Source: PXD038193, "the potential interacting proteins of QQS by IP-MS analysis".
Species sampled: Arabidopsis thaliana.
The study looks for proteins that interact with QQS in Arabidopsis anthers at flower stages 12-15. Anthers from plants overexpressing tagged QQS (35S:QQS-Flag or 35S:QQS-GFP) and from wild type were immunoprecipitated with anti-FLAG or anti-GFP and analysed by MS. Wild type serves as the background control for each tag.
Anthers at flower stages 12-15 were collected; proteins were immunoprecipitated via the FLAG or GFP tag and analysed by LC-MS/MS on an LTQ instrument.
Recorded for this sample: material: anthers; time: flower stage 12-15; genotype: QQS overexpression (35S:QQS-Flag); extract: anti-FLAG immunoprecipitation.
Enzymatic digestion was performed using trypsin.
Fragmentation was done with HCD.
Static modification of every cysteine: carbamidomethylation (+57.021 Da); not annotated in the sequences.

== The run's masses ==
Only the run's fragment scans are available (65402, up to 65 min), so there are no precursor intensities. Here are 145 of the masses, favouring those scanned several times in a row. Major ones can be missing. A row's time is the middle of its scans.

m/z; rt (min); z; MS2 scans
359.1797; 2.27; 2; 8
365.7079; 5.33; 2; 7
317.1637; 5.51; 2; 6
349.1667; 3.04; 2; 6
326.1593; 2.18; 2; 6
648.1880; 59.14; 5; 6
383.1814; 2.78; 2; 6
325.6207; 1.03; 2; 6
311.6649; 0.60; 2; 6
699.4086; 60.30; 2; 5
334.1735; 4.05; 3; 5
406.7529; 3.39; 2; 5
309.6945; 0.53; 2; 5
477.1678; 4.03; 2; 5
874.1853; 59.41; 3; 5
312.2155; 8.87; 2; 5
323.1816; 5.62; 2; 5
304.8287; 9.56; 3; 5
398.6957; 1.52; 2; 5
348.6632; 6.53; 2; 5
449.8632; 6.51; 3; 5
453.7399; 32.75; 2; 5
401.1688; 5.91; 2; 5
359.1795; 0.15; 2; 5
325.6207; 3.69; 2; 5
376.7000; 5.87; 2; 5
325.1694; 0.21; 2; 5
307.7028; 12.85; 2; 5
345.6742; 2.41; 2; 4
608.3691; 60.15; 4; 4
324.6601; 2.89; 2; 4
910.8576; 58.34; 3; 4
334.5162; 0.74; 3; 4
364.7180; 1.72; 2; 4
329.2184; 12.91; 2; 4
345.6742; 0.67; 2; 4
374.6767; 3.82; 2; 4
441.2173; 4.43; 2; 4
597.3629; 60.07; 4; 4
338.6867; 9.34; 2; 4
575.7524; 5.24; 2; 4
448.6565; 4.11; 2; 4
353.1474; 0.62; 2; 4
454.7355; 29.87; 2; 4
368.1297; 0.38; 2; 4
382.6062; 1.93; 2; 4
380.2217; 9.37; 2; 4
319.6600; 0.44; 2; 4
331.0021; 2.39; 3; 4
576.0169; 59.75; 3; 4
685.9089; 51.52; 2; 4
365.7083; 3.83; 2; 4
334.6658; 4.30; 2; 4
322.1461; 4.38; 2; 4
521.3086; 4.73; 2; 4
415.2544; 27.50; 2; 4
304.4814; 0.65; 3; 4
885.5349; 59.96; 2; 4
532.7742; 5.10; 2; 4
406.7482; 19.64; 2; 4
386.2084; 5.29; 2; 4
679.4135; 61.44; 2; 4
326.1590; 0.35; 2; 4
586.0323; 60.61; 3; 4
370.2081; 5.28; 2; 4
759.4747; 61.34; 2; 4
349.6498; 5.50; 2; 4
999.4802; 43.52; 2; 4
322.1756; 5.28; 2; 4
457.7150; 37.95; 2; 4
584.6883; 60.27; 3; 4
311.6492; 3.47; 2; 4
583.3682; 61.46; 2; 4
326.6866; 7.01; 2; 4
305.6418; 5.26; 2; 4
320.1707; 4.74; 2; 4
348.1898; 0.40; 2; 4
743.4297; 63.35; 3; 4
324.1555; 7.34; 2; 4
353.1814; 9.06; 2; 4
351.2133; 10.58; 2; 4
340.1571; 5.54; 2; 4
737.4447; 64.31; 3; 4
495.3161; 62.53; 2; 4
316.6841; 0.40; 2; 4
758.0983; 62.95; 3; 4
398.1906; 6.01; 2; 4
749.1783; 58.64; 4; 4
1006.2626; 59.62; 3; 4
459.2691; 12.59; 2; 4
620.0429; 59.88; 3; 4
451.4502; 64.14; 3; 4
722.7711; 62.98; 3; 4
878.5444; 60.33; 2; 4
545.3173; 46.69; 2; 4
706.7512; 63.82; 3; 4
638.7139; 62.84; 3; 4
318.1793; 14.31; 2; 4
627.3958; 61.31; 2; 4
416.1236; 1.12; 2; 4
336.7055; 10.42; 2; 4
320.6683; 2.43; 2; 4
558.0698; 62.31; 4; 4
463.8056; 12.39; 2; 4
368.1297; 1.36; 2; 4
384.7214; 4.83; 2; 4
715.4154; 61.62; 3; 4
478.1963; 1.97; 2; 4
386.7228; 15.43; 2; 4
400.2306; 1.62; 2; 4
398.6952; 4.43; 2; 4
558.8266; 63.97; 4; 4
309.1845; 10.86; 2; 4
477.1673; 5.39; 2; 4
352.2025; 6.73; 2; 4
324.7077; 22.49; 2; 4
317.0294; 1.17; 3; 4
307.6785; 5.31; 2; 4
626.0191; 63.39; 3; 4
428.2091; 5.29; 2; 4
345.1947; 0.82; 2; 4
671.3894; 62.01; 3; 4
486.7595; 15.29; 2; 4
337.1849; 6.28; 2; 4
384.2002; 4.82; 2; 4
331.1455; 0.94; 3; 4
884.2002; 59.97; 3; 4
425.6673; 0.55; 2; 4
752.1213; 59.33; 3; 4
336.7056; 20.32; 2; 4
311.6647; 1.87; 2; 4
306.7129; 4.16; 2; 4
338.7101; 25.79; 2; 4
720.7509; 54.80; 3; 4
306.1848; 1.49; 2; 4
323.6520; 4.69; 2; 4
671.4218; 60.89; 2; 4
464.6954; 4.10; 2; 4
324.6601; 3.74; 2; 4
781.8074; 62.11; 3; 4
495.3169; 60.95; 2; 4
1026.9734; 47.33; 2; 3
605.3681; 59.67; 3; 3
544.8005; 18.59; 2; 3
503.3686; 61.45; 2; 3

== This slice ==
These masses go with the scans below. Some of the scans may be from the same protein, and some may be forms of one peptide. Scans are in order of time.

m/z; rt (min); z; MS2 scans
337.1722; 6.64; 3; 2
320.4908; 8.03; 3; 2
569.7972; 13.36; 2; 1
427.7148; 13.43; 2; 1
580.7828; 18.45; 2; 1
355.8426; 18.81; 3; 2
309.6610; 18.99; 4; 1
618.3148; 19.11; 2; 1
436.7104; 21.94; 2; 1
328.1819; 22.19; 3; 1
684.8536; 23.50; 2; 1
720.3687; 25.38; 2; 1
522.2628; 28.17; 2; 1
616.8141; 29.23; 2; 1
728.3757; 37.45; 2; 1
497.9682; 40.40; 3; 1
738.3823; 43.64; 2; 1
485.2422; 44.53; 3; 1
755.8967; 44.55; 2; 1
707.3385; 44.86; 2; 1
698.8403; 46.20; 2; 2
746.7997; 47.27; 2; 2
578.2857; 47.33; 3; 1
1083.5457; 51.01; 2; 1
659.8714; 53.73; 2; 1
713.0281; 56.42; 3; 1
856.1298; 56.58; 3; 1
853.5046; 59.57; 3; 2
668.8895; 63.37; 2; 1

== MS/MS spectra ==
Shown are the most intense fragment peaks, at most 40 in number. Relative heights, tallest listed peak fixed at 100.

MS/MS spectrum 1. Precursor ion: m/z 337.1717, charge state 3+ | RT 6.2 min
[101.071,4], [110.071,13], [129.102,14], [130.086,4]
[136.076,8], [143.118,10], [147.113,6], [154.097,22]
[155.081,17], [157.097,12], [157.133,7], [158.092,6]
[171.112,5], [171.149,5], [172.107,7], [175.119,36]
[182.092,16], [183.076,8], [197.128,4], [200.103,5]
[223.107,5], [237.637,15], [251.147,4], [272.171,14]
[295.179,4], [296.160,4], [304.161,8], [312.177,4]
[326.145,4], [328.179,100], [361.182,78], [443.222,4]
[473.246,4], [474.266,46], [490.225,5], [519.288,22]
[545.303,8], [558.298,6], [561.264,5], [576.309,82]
Assignments: [(175.119, "y1 +R"), (312.177, "y2 +H"), (443.222, "y3 +M"), (251.147, "b2 +HL"), (158.092, "y1-17"), (101.071, "Imm-Q"), (110.071, "Imm-H")]
Likeliest peptide: HLQSTMHR
Confidence: 0.90
Close rivals: none

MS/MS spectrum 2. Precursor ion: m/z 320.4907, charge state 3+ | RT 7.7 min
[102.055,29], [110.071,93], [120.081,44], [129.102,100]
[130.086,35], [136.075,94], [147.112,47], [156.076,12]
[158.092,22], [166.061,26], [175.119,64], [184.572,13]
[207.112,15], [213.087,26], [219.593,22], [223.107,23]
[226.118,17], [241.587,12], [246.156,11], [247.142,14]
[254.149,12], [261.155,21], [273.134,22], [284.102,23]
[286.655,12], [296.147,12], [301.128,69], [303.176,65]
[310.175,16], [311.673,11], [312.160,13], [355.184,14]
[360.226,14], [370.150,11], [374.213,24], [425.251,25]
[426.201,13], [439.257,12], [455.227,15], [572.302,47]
Assignments: [(147.112, "y1 +K"), (261.155, "y2 +N"), (360.226, "y3 +V"), (572.302, "y5 +PD"), (286.655, "y5^2"), (355.184, "y6^2 +H"), (129.102, "y1-18"), (130.086, "y1-17"), (370.150, "b3-18"), (223.107, "a2"), (426.201, "int. PDVN"), (110.071, "Imm-H"), (136.075, "Imm-Y")]
Likeliest peptide: SYHPDVNK
Confidence: 0.99
Close rivals: none

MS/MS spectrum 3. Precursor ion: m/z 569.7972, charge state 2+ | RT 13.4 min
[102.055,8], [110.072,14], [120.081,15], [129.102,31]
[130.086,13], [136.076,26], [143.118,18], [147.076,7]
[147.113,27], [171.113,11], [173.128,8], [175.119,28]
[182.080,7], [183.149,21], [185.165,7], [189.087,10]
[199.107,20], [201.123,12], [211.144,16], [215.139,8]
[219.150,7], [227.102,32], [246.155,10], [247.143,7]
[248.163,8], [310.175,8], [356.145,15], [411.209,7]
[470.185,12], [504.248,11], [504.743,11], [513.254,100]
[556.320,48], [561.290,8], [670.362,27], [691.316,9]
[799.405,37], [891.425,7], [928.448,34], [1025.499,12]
Assignments: [(175.119, "y1 +R"), (246.155, "y2 +A"), (556.320, "y5 +PNV"), (670.362, "y6 +N"), (799.405, "y7 +E"), (928.448, "y8 +E"), (1025.499, "y9 +P"), (513.254, "y9^2"), (211.144, "b2 +LP"), (504.248, "y9-18^2"), (504.743, "y9-17^2"), (183.149, "a2"), (143.118, "int. VA-28"), (171.113, "int. VA"), (199.107, "int. PE-28"), (227.102, "int. PE"), (356.145, "int. PEE"), (470.185, "int. PEEN"), (102.055, "Imm-E")]
Likeliest peptide: LPEENPNVAR
Confidence: 0.99
Close rivals: none

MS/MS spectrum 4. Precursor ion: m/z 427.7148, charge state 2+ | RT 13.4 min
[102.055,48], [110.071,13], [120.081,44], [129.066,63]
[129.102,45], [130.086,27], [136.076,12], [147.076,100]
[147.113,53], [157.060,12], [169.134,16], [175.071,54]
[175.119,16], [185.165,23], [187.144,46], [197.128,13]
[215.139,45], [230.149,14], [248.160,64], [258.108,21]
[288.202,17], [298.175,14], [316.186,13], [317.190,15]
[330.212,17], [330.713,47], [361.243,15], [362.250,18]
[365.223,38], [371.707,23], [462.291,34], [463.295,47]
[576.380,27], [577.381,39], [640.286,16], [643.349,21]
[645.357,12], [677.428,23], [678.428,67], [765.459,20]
Assignments: none made
Likeliest peptide: unknown

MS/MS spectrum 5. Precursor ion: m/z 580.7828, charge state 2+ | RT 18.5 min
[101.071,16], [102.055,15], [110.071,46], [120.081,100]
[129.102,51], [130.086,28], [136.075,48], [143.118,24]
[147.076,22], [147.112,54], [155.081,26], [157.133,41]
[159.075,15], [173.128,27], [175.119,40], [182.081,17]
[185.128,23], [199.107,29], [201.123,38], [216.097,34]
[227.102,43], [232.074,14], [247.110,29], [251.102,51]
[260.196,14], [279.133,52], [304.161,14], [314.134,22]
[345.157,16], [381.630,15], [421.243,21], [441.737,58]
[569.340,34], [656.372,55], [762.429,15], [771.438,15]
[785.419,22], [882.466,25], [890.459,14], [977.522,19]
Assignments: [(175.119, "y1 +R"), (569.340, "y5"), (656.372, "y6 +S"), (785.419, "y7 +E"), (882.466, "y8 +P"), (441.737, "y8^2"), (251.102, "a2"), (314.134, "int. PES"), (102.055, "Imm-E"), (136.075, "Imm-Y")]
Likeliest peptide: DYPESPPTVR
Confidence: 0.99
Close rivals: none

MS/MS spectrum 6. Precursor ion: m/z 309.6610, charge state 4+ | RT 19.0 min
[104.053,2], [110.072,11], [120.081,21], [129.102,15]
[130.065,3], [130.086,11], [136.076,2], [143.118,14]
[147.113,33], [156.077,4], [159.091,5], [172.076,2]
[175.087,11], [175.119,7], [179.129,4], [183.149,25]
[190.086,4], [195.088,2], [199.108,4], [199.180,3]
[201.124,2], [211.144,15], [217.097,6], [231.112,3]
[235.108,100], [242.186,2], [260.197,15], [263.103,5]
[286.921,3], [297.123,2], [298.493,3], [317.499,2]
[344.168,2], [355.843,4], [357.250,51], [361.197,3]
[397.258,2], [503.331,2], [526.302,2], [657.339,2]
Assignments: [(147.113, "y1 +K"), (260.197, "y2 +L"), (397.258, "y3 +H"), (526.302, "y4 +E"), (657.339, "y5 +M"), (298.493, "y7^3 +HV"), (317.499, "y8^3 +G"), (355.843, "y9^3 +D"), (129.102, "y1-18"), (130.086, "y1-17"), (242.186, "y2-18"), (143.118, "a2"), (104.053, "Imm-M"), (110.072, "Imm-H")]
Likeliest peptide: GLDGHVMEHLK
Confidence: 0.99
Close rivals: none

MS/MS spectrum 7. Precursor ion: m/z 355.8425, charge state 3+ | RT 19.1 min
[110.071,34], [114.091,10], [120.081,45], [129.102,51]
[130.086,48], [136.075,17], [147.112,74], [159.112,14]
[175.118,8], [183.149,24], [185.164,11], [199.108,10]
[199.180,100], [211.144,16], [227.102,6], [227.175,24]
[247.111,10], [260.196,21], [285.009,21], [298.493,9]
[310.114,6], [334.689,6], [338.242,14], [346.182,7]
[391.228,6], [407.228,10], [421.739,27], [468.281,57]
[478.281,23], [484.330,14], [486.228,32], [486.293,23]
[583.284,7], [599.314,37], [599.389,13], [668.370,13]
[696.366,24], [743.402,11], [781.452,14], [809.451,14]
Assignments: [(147.112, "y1 +K"), (260.196, "y2 +L"), (298.493, "y7^3"), (310.114, "b3 +DGH"), (129.102, "y1-18"), (130.086, "y1-17"), (110.071, "Imm-H")]
Likeliest peptide: DGHVMEHLK
Confidence: 0.30
Close rivals: none

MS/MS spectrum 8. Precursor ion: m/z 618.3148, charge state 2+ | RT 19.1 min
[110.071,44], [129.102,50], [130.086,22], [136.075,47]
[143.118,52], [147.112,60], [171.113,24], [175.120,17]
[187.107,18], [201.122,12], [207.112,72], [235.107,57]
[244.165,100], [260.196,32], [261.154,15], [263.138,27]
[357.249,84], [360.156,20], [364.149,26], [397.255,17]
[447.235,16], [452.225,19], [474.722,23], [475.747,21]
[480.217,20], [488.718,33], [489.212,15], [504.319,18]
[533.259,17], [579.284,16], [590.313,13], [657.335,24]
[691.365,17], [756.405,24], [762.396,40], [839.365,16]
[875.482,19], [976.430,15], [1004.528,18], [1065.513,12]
Same neutral mass as scan 6, in a different charge state and at about the same time. The peaks in common include scan 6's y1, y2, y3 and y5.
Assignments: [(147.112, "y1 +K"), (260.196, "y2 +L"), (397.255, "y3 +H"), (657.335, "y5 +ME"), (756.405, "y6 +V"), (447.235, "y7^2 +H"), (475.747, "y8^2 +G"), (1065.513, "y9 +D"), (533.259, "y9^2"), (171.113, "b2 +GL"), (480.217, "b5 +DGH"), (579.284, "b6 +V"), (839.365, "b8 +ME"), (976.430, "b9 +H"), (488.718, "b9^2"), (129.102, "y1-18"), (130.086, "y1-17"), (143.118, "a2"), (452.225, "a5"), (360.156, "int. VME"), (110.071, "Imm-H")]
Likeliest peptide: GLDGHVMEHLK
Confidence: 0.99
Close rivals: none

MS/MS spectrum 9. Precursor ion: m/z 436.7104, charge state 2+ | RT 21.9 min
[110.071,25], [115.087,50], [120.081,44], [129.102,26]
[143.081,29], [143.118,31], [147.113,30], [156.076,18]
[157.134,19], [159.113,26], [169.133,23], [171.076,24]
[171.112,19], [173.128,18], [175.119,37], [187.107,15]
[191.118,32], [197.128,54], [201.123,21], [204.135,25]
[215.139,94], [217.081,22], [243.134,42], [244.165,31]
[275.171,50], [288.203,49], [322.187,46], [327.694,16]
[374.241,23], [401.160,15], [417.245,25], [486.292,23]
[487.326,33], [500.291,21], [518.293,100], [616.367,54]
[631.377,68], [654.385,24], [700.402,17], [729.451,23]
Assignments: [(156.076, "y1 +H"), (401.160, "y4 +GMG"), (110.071, "Imm-H")]
Likeliest peptide: VCLVGMGH
Confidence: 0.35
Close rivals: none

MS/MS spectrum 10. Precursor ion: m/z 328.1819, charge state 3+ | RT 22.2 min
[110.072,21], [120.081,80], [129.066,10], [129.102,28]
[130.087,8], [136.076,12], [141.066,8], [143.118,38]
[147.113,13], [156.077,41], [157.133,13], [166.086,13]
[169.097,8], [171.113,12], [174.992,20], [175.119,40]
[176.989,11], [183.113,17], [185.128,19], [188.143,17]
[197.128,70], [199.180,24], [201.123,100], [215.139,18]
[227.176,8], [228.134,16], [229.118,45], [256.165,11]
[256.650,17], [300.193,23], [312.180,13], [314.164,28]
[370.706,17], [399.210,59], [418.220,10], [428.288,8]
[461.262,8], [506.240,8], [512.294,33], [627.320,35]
Assignments: [(175.119, "y1 +R"), (312.180, "y2 +H"), (399.210, "y3 +S"), (512.294, "y4 +L"), (256.650, "y4^2"), (627.320, "y5 +D"), (314.164, "y5^2"), (370.706, "y6^2 +L"), (215.139, "a2"), (110.072, "Imm-H")]
Likeliest peptide: ELLDLSHR
Confidence: 0.99
Close rivals: none

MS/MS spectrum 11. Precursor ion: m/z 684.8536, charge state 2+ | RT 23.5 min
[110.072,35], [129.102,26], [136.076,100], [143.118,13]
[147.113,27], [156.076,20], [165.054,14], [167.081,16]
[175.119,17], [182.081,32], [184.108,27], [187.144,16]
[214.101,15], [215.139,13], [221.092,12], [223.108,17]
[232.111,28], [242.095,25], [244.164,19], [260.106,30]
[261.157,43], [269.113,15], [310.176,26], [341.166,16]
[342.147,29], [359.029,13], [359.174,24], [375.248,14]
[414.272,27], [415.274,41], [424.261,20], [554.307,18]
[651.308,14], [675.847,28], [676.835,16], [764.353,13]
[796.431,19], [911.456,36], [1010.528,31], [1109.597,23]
Assignments: [(147.113, "y1 +K"), (261.157, "y2 +N"), (554.307, "y5 +GHV"), (796.431, "y7 +IE"), (911.456, "y8 +D"), (1010.528, "y9 +V"), (1109.597, "y10 +V"), (260.106, "b2 +QM"), (359.174, "b3 +V"), (129.102, "y1-18"), (242.095, "b2-18"), (341.166, "b3-18"), (342.147, "b3-17"), (232.111, "a2"), (675.847, "prec-18^2"), (110.072, "Imm-H")]
Likeliest peptide: QMVVDIEGHVNK
Confidence: 0.99
Close rivals: none

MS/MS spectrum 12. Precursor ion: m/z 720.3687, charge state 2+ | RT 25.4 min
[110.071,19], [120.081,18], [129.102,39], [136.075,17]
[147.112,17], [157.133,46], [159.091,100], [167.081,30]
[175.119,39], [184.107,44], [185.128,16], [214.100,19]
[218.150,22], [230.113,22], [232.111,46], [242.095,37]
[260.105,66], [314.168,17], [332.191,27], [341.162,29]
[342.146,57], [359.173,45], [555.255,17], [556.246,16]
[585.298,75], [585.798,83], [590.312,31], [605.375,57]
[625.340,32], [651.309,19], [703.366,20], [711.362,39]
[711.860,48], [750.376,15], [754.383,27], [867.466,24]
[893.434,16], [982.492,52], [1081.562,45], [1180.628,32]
Against scan 11, this peptide measures about 71.03 Da heavier. Recurring here: that scan's b2 and b3. Shifted by that mass: that scan's y1 to 218.150 (y2 here), y2 to 332.191 (y3 here), y5 to 625.340 (y6 here), y7 to 867.466 (y8 here), y8 to 982.492 (y9 here).
Assignments: [(218.150, "y2 +KA"), (332.191, "y3 +N"), (625.340, "y6 +GHV"), (754.383, "y7 +E"), (867.466, "y8 +I"), (982.492, "y9 +D"), (1081.562, "y10 +V"), (1180.628, "y11 +V"), (260.105, "b2 +QM"), (359.173, "b3 +V"), (242.095, "b2-18"), (341.162, "b3-18"), (342.146, "b3-17"), (555.255, "b5-18"), (556.246, "b5-17"), (232.111, "a2"), (711.362, "prec-18^2"), (711.860, "prec-17^2"), (314.168, "int. VVD"), (110.071, "Imm-H")]
Likeliest peptide: QMVVDIEGHVNKA
Confidence: 0.99
Close rivals: none

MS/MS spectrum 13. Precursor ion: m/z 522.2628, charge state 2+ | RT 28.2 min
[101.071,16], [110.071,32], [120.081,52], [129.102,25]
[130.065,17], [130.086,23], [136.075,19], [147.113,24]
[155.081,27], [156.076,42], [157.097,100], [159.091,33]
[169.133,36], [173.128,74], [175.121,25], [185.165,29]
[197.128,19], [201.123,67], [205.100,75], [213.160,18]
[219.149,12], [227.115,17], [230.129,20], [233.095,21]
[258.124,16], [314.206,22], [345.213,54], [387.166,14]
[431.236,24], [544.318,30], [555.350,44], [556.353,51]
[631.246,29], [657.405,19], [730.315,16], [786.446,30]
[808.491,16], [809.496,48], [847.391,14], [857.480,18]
Assignments: [(156.076, "y1 +H"), (227.115, "y2 +A"), (631.246, "y6"), (730.315, "y7 +V"), (201.123, "b2 +SL"), (314.206, "b3 +L"), (173.128, "a2"), (110.071, "Imm-H")]
Likeliest peptide: SLLVSADMAH
Confidence: 0.99
Close rivals: none

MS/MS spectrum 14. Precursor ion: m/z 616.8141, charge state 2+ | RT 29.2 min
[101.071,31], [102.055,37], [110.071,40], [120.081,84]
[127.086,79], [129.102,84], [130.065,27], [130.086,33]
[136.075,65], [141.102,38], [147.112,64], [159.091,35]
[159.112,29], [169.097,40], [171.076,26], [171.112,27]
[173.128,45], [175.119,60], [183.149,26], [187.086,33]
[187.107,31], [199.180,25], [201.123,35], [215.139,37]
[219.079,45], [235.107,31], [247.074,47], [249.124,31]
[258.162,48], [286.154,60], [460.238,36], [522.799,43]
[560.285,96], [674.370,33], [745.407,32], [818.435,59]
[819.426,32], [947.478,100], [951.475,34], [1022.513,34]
Assignments: [(175.119, "y1 +R"), (818.435, "y7"), (947.478, "y8 +E"), (286.154, "b2 +VW"), (258.162, "a2"), (101.071, "Imm-Q"), (102.055, "Imm-E"), (159.091, "Imm-W")]
Likeliest peptide: VWESLVQSER
Confidence: 0.90
Close rivals: none

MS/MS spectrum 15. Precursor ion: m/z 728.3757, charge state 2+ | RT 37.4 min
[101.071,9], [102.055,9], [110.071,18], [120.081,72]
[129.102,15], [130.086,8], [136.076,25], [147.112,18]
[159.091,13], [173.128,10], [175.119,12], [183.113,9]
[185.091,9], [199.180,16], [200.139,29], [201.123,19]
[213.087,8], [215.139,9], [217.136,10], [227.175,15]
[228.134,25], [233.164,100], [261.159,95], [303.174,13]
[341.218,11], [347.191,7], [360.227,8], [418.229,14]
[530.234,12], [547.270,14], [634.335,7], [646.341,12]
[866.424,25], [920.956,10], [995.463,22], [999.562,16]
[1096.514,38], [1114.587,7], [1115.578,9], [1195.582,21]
Assignments: [(147.112, "y1 +K"), (347.191, "y3 +AE"), (418.229, "y4 +A"), (547.270, "y5 +E"), (646.341, "y6 +V"), (866.424, "y8 +GY"), (995.463, "y9 +E"), (1096.514, "y10 +T"), (1195.582, "y11 +V"), (261.159, "b2 +FL"), (360.227, "b3 +V"), (129.102, "y1-18"), (130.086, "y1-17"), (233.164, "a2"), (173.128, "int. VT-28"), (183.113, "int. VT-18"), (201.123, "int. VT"), (102.055, "Imm-E"), (120.081, "Imm-F"), (136.076, "Imm-Y")]
Likeliest peptide: FLVTEGYVEAAEK
Confidence: 0.99
Close rivals: none

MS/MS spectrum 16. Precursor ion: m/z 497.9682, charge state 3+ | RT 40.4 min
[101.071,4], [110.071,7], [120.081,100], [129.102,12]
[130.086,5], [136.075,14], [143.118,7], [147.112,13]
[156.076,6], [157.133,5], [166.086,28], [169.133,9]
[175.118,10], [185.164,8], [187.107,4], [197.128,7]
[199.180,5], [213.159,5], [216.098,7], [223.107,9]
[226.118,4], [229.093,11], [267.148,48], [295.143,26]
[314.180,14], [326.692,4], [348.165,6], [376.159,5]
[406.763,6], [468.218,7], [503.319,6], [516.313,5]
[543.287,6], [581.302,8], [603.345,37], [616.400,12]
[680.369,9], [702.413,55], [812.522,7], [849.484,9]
Assignments: [(147.112, "y1 +K"), (503.319, "y5"), (616.400, "y6 +L"), (812.522, "y8 +PV"), (406.763, "y8^2"), (468.218, "b4"), (581.302, "b5 +L"), (680.369, "b6 +V"), (129.102, "y1-18"), (130.086, "y1-17"), (101.071, "Imm-Q"), (110.071, "Imm-H")]
Likeliest peptide: TQTHLVPVLATAIK
Confidence: 0.90
Close rivals: none

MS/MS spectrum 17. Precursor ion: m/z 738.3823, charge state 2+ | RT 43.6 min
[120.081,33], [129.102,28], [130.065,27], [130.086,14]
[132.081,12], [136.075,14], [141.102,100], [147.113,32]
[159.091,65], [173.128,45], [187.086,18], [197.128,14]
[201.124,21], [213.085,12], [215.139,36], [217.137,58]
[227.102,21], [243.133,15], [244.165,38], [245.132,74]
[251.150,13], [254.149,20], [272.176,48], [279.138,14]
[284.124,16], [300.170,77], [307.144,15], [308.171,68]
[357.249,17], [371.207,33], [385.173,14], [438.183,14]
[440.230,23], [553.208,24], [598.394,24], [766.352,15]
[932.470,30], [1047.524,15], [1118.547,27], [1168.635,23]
Assignments: [(147.113, "y1 +K"), (932.470, "y8"), (1118.547, "y9 +W"), (245.132, "b2 +ML"), (129.102, "y1-18"), (130.086, "y1-17"), (217.137, "a2"), (371.207, "int. IWA"), (159.091, "Imm-W")]
Likeliest peptide: MLIWAQTQLDEK
Confidence: 0.90
Close rivals: none

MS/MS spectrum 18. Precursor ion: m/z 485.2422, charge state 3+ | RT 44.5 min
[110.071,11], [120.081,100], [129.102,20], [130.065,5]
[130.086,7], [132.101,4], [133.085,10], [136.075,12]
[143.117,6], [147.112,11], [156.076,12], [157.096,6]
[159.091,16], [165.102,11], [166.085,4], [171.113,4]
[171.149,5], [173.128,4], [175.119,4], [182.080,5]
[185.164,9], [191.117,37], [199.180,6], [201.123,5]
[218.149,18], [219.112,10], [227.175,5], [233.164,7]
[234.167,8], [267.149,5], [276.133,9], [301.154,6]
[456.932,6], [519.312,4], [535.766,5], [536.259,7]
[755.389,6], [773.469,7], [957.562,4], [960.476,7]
Assignments: [(147.112, "y1 +K"), (218.149, "y2 +A"), (960.476, "y8"), (219.112, "b2 +AF"), (129.102, "y1-18"), (130.086, "y1-17"), (201.123, "y2-17"), (535.766, "y9-18^2"), (536.259, "y9-17^2"), (191.117, "a2"), (276.133, "int. FQ"), (110.071, "Imm-H"), (120.081, "Imm-F")]
Likeliest peptide: AFFQEFTHLDAK
Confidence: 0.90
Close rivals: none

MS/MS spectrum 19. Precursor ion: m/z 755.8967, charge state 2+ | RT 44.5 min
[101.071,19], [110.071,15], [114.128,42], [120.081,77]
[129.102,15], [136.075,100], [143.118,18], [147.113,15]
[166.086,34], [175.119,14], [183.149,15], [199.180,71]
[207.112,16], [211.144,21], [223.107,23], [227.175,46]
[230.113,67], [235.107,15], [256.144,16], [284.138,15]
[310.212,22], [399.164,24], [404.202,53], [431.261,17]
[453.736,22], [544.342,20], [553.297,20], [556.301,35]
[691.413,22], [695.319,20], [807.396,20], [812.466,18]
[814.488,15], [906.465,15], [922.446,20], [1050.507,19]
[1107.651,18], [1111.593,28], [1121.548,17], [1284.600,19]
Assignments: [(147.113, "y1 +K"), (695.319, "y6"), (922.446, "y8 +NL"), (1050.507, "y9 +Q"), (1121.548, "y10 +A"), (1284.600, "y11 +Y"), (227.175, "b2 +LI"), (129.102, "y1-18"), (199.180, "a2"), (101.071, "Imm-Q"), (136.075, "Imm-Y")]
Likeliest peptide: LIYAQNLMQSAMK
Confidence: 0.90
Close rivals: none

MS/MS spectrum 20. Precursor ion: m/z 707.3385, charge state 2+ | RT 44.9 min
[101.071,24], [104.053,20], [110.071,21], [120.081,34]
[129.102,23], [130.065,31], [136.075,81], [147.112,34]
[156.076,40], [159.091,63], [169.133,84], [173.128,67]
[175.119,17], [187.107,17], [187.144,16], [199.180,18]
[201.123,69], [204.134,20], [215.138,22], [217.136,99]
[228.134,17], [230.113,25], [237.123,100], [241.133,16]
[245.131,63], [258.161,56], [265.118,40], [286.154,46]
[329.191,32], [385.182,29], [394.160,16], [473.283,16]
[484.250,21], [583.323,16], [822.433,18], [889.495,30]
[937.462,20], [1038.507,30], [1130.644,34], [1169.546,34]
Assignments: [(147.112, "y1 +K"), (822.433, "y7"), (937.462, "y8 +D"), (1038.507, "y9 +T"), (1169.546, "y10 +M"), (245.131, "b2 +LM"), (129.102, "y1-18"), (217.136, "a2"), (101.071, "Imm-Q"), (104.053, "Imm-M"), (120.081, "Imm-F")]
Likeliest peptide: LMMTDFESAIQK
Confidence: 0.90
Close rivals: none

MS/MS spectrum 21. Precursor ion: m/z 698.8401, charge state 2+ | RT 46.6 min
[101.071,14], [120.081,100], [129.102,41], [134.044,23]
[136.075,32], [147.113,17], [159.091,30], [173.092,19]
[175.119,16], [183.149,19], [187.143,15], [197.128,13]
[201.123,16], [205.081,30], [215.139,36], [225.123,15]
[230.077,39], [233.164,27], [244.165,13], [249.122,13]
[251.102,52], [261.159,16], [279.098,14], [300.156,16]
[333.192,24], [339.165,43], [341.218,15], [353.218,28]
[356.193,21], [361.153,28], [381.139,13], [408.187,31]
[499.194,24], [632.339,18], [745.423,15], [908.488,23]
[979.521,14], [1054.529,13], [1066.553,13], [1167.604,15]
Assignments: [(147.113, "y1 +K"), (333.192, "y2 +W"), (632.339, "y5 +AEV"), (745.423, "y6 +L"), (908.488, "y7 +Y"), (979.521, "y8 +A"), (1066.553, "y9 +S"), (1167.604, "y10 +T"), (230.077, "b2 +DN"), (129.102, "y1-18"), (300.156, "int. AEV"), (136.075, "Imm-Y"), (159.091, "Imm-W")]
Likeliest peptide: DNTSAYLAEVWK
Confidence: 0.99
Close rivals: none

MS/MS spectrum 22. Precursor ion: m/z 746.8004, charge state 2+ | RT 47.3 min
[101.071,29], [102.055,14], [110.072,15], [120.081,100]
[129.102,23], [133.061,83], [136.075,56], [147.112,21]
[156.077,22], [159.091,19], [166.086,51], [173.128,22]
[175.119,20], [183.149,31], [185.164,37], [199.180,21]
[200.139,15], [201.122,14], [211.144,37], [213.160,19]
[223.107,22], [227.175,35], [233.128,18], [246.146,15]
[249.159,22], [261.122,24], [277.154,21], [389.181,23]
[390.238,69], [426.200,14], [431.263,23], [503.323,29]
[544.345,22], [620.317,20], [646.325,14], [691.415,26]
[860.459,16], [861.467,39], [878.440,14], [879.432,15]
Assignments: none made
Likeliest peptide: no reliable match

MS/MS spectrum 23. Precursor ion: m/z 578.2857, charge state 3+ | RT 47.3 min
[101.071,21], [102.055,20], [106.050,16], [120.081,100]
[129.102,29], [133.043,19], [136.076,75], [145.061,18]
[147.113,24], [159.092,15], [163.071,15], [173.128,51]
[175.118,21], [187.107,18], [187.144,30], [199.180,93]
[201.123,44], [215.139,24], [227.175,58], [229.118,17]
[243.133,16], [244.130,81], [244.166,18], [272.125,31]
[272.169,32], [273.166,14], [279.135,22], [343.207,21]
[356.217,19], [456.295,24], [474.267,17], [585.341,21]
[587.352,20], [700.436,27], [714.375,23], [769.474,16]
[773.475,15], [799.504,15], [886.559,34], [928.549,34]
Assignments: [(175.118, "y1 +R"), (272.169, "y2 +P"), (343.207, "y3 +A"), (456.295, "y4 +L"), (585.341, "y5 +E"), (714.375, "y6 +E"), (101.071, "Imm-Q"), (102.055, "Imm-E"), (120.081, "Imm-F")]
Likeliest peptide: TEEALEFAQEELAPR
Confidence: 0.90
Close rivals: none

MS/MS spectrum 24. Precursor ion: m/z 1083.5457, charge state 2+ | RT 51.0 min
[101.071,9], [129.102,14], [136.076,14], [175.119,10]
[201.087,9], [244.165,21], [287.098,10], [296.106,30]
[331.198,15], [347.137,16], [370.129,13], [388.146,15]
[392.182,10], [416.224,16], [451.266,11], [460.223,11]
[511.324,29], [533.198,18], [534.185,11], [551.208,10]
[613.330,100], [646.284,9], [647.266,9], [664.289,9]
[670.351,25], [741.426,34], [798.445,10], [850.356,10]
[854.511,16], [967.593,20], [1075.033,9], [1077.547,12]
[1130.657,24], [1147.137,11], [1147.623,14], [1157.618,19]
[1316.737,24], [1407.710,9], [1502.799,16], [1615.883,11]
Assignments: [(175.119, "y1 +R"), (1157.618, "y10"), (1407.710, "y12 +SY"), (347.137, "b3 +SMQ"), (460.223, "b4 +L"), (1075.033, "prec-17^2"), (101.071, "Imm-Q"), (136.076, "Imm-Y")]
Likeliest peptide: SMQLVAESYPDLESLNITR
Confidence: 0.85
Close rivals: none

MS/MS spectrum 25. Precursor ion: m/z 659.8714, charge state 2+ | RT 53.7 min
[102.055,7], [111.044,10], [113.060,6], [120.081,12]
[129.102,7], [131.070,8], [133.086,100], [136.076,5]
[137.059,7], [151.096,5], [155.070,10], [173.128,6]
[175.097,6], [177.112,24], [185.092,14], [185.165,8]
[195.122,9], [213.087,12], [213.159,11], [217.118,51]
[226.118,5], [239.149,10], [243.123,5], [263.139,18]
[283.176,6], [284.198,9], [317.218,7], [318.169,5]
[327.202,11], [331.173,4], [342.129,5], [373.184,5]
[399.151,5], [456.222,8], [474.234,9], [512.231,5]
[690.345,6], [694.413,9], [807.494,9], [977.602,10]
Assignments: [(317.218, "y3 +GLK"), (694.413, "y6 +TYL"), (807.494, "y7 +L"), (977.602, "y9 +GL"), (213.087, "b2 +DP"), (342.129, "b3 +E"), (399.151, "b4 +G"), (512.231, "b5 +L"), (129.102, "y1-18"), (185.092, "a2"), (102.055, "Imm-E"), (136.076, "Imm-Y")]
Likeliest peptide: DPEGLLTYLGLK
Confidence: 0.90
Close rivals: none

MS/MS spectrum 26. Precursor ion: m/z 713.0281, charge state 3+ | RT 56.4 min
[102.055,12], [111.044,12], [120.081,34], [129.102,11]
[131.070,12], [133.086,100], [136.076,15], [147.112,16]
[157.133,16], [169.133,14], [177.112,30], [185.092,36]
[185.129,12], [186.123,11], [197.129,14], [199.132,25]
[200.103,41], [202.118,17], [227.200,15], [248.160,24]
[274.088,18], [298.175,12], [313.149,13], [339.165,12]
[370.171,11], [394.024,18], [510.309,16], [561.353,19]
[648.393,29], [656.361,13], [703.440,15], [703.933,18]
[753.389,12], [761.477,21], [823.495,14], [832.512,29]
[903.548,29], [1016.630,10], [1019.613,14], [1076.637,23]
Assignments: [(147.112, "y1 +K"), (248.160, "y2 +T"), (561.353, "y5 +SLI"), (648.393, "y6 +S"), (761.477, "y7 +L"), (832.512, "y8 +A"), (903.548, "y9 +A"), (1016.630, "y10 +L"), (185.092, "b2 +[Acetyl]-AA"), (313.149, "b3 +Q"), (370.171, "b4 +G"), (129.102, "y1-18"), (102.055, "Imm-E"), (136.076, "Imm-Y")]
Likeliest peptide: [Acetyl]-AAQGGDSYEEALAALSSLITK
Confidence: 0.99
Close rivals: none

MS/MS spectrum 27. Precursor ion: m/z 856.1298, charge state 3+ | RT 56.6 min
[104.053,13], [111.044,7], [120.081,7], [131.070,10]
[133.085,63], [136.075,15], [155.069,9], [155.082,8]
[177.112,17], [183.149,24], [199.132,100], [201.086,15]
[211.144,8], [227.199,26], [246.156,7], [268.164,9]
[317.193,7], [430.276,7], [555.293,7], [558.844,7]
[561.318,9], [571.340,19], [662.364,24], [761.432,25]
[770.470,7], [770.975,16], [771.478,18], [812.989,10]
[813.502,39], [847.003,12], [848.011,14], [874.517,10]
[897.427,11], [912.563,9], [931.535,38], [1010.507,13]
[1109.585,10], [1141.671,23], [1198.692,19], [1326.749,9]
Assignments: [(246.156, "y2 +AR"), (317.193, "y3 +A"), (430.276, "y4 +L"), (561.318, "y5 +M"), (662.364, "y6 +T"), (761.432, "y7 +V"), (874.517, "y8 +L"), (931.535, "y9 +G"), (1141.671, "y11 +PI"), (571.340, "y11^2"), (1198.692, "y12 +G"), (1326.749, "y14 +GA"), (201.086, "b2 +AE"), (897.427, "b9"), (1010.507, "b10 +L"), (1109.585, "b11 +V"), (268.164, "int. GPI"), (104.053, "Imm-M")]
Likeliest peptide: AEVGPETNVLVMGAGPIGLVTMLAAR
Confidence: 0.99
Close rivals: none

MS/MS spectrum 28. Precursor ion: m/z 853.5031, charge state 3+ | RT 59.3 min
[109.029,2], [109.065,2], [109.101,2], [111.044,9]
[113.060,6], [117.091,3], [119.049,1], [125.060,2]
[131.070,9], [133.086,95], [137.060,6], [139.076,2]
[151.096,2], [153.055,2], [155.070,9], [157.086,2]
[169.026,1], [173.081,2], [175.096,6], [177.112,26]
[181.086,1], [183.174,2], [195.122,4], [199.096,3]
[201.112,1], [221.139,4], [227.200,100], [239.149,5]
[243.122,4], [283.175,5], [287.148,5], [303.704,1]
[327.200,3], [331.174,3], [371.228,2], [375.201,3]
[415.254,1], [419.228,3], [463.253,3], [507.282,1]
Assignments: none made
Likeliest peptide: no reliable match

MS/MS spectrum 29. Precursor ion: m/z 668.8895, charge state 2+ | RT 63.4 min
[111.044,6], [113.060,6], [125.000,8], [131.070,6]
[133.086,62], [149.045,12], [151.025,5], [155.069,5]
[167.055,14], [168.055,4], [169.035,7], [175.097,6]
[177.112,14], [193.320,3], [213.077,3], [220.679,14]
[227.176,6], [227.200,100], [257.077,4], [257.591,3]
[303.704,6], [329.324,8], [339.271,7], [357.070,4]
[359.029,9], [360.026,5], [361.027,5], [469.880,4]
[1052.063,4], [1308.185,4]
Assignments: none made
Likeliest peptide: none found

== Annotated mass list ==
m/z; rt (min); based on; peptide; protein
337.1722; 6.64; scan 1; HLQSTMHR; Exocyst subunit Exo70 family protein (A0A7G2FNS0)
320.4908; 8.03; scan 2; SYHPDVNK; Uncharacterized protein (A0A5S9Y0X2)
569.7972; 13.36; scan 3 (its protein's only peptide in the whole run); LPEENPNVAR; HAB2 (rests on one peptide)
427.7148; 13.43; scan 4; unlabelled; -
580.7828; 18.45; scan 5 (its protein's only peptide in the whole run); DYPESPPTVR; UEV1B (rests on one peptide)
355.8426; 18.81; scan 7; DGHVMEHLK (only a guess); AT4G23670 protein (Q9SUR0), if the peptide is right
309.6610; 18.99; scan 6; GLDGHVMEHLK; AT4G23670 protein (Q9SUR0)
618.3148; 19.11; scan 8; GLDGHVMEHLK; AT4G23670 protein (Q9SUR0)
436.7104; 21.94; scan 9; VCLVGMGH (only a guess); SDH, if the peptide is right
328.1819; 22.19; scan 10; ELLDLSHR; GID8
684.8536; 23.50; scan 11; QMVVDIEGHVNK; AT4G23670 protein (Q9SUR0)
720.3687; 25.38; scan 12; QMVVDIEGHVNKA; AT4G23670 protein (Q9SUR0)
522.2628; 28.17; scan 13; SLLVSADMAH; Aspartyl aminopeptidase-like protein (Q8LF32)
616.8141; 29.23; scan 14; VWESLVQSER; FPGS1
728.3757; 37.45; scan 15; FLVTEGYVEAAEK; GID8
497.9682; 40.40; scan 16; TQTHLVPVLATAIK; Aspartyl aminopeptidase-like protein (Q8LF32)
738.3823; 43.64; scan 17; MLIWAQTQLDEK; GID8
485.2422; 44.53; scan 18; AFFQEFTHLDAK; Aspartyl aminopeptidase-like protein (Q8LF32)
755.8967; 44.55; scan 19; LIYAQNLMQSAMK; Exocyst subunit Exo70 family protein (A0A7G2FNS0)
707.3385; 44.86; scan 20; LMMTDFESAIQK; Exocyst subunit Exo70 family protein (A0A7G2FNS0)
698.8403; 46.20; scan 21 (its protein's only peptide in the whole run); DNTSAYLAEVWK; At1g20050 (rests on one peptide)
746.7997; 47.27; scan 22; unlabelled; -
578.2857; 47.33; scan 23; TEEALEFAQEELAPR; GID8
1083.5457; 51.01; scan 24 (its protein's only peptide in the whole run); SMQLVAESYPDLESLNITR; At3g58530 (rests on one peptide)
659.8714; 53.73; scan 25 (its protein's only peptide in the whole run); DPEGLLTYLGLK; REIL1 (rests on one peptide)
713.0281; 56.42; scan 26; [Acetyl]-AAQGGDSYEEALAALSSLITK; FPGS1
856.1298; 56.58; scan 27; AEVGPETNVLVMGAGPIGLVTMLAAR; SDH
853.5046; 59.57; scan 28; unlabelled; -
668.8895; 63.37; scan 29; unlabelled; -

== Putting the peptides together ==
- Scans 1, 19 and 20: 3 peptides of Exocyst subunit Exo70 family protein (AT9943_LOCUS22623, A0A7G2FNS0). These scans cover residues 70-77, 88-100 and 339-350 of its 634 residues.
- Scans 6, 8, 11 and 12: 3 peptides of AT4G23670 protein (At4g23670, Q9SUR0). These scans cover residues 86-96 and 139-151 of its 151 residues. Scan 7 may belong here too.
- Scans 10, 15, 17 and 23: 4 peptides of Protein GID8 homolog (GID8, Q84WK5). These scans cover residues 51-63, 133-147, 177-184 and 213-224 of its 243 residues.
- Scans 13, 16 and 18: 3 peptides of Aspartyl aminopeptidase-like protein (Q8LF32). These scans cover residues 175-188, 341-350 and 461-472 of its 477 residues.
- Scans 14 and 26: 2 peptides of Folylpolyglutamate synthase (FPGS1, F4K2A1). These scans cover residues 60-80 and 504-513 of its 571 residues.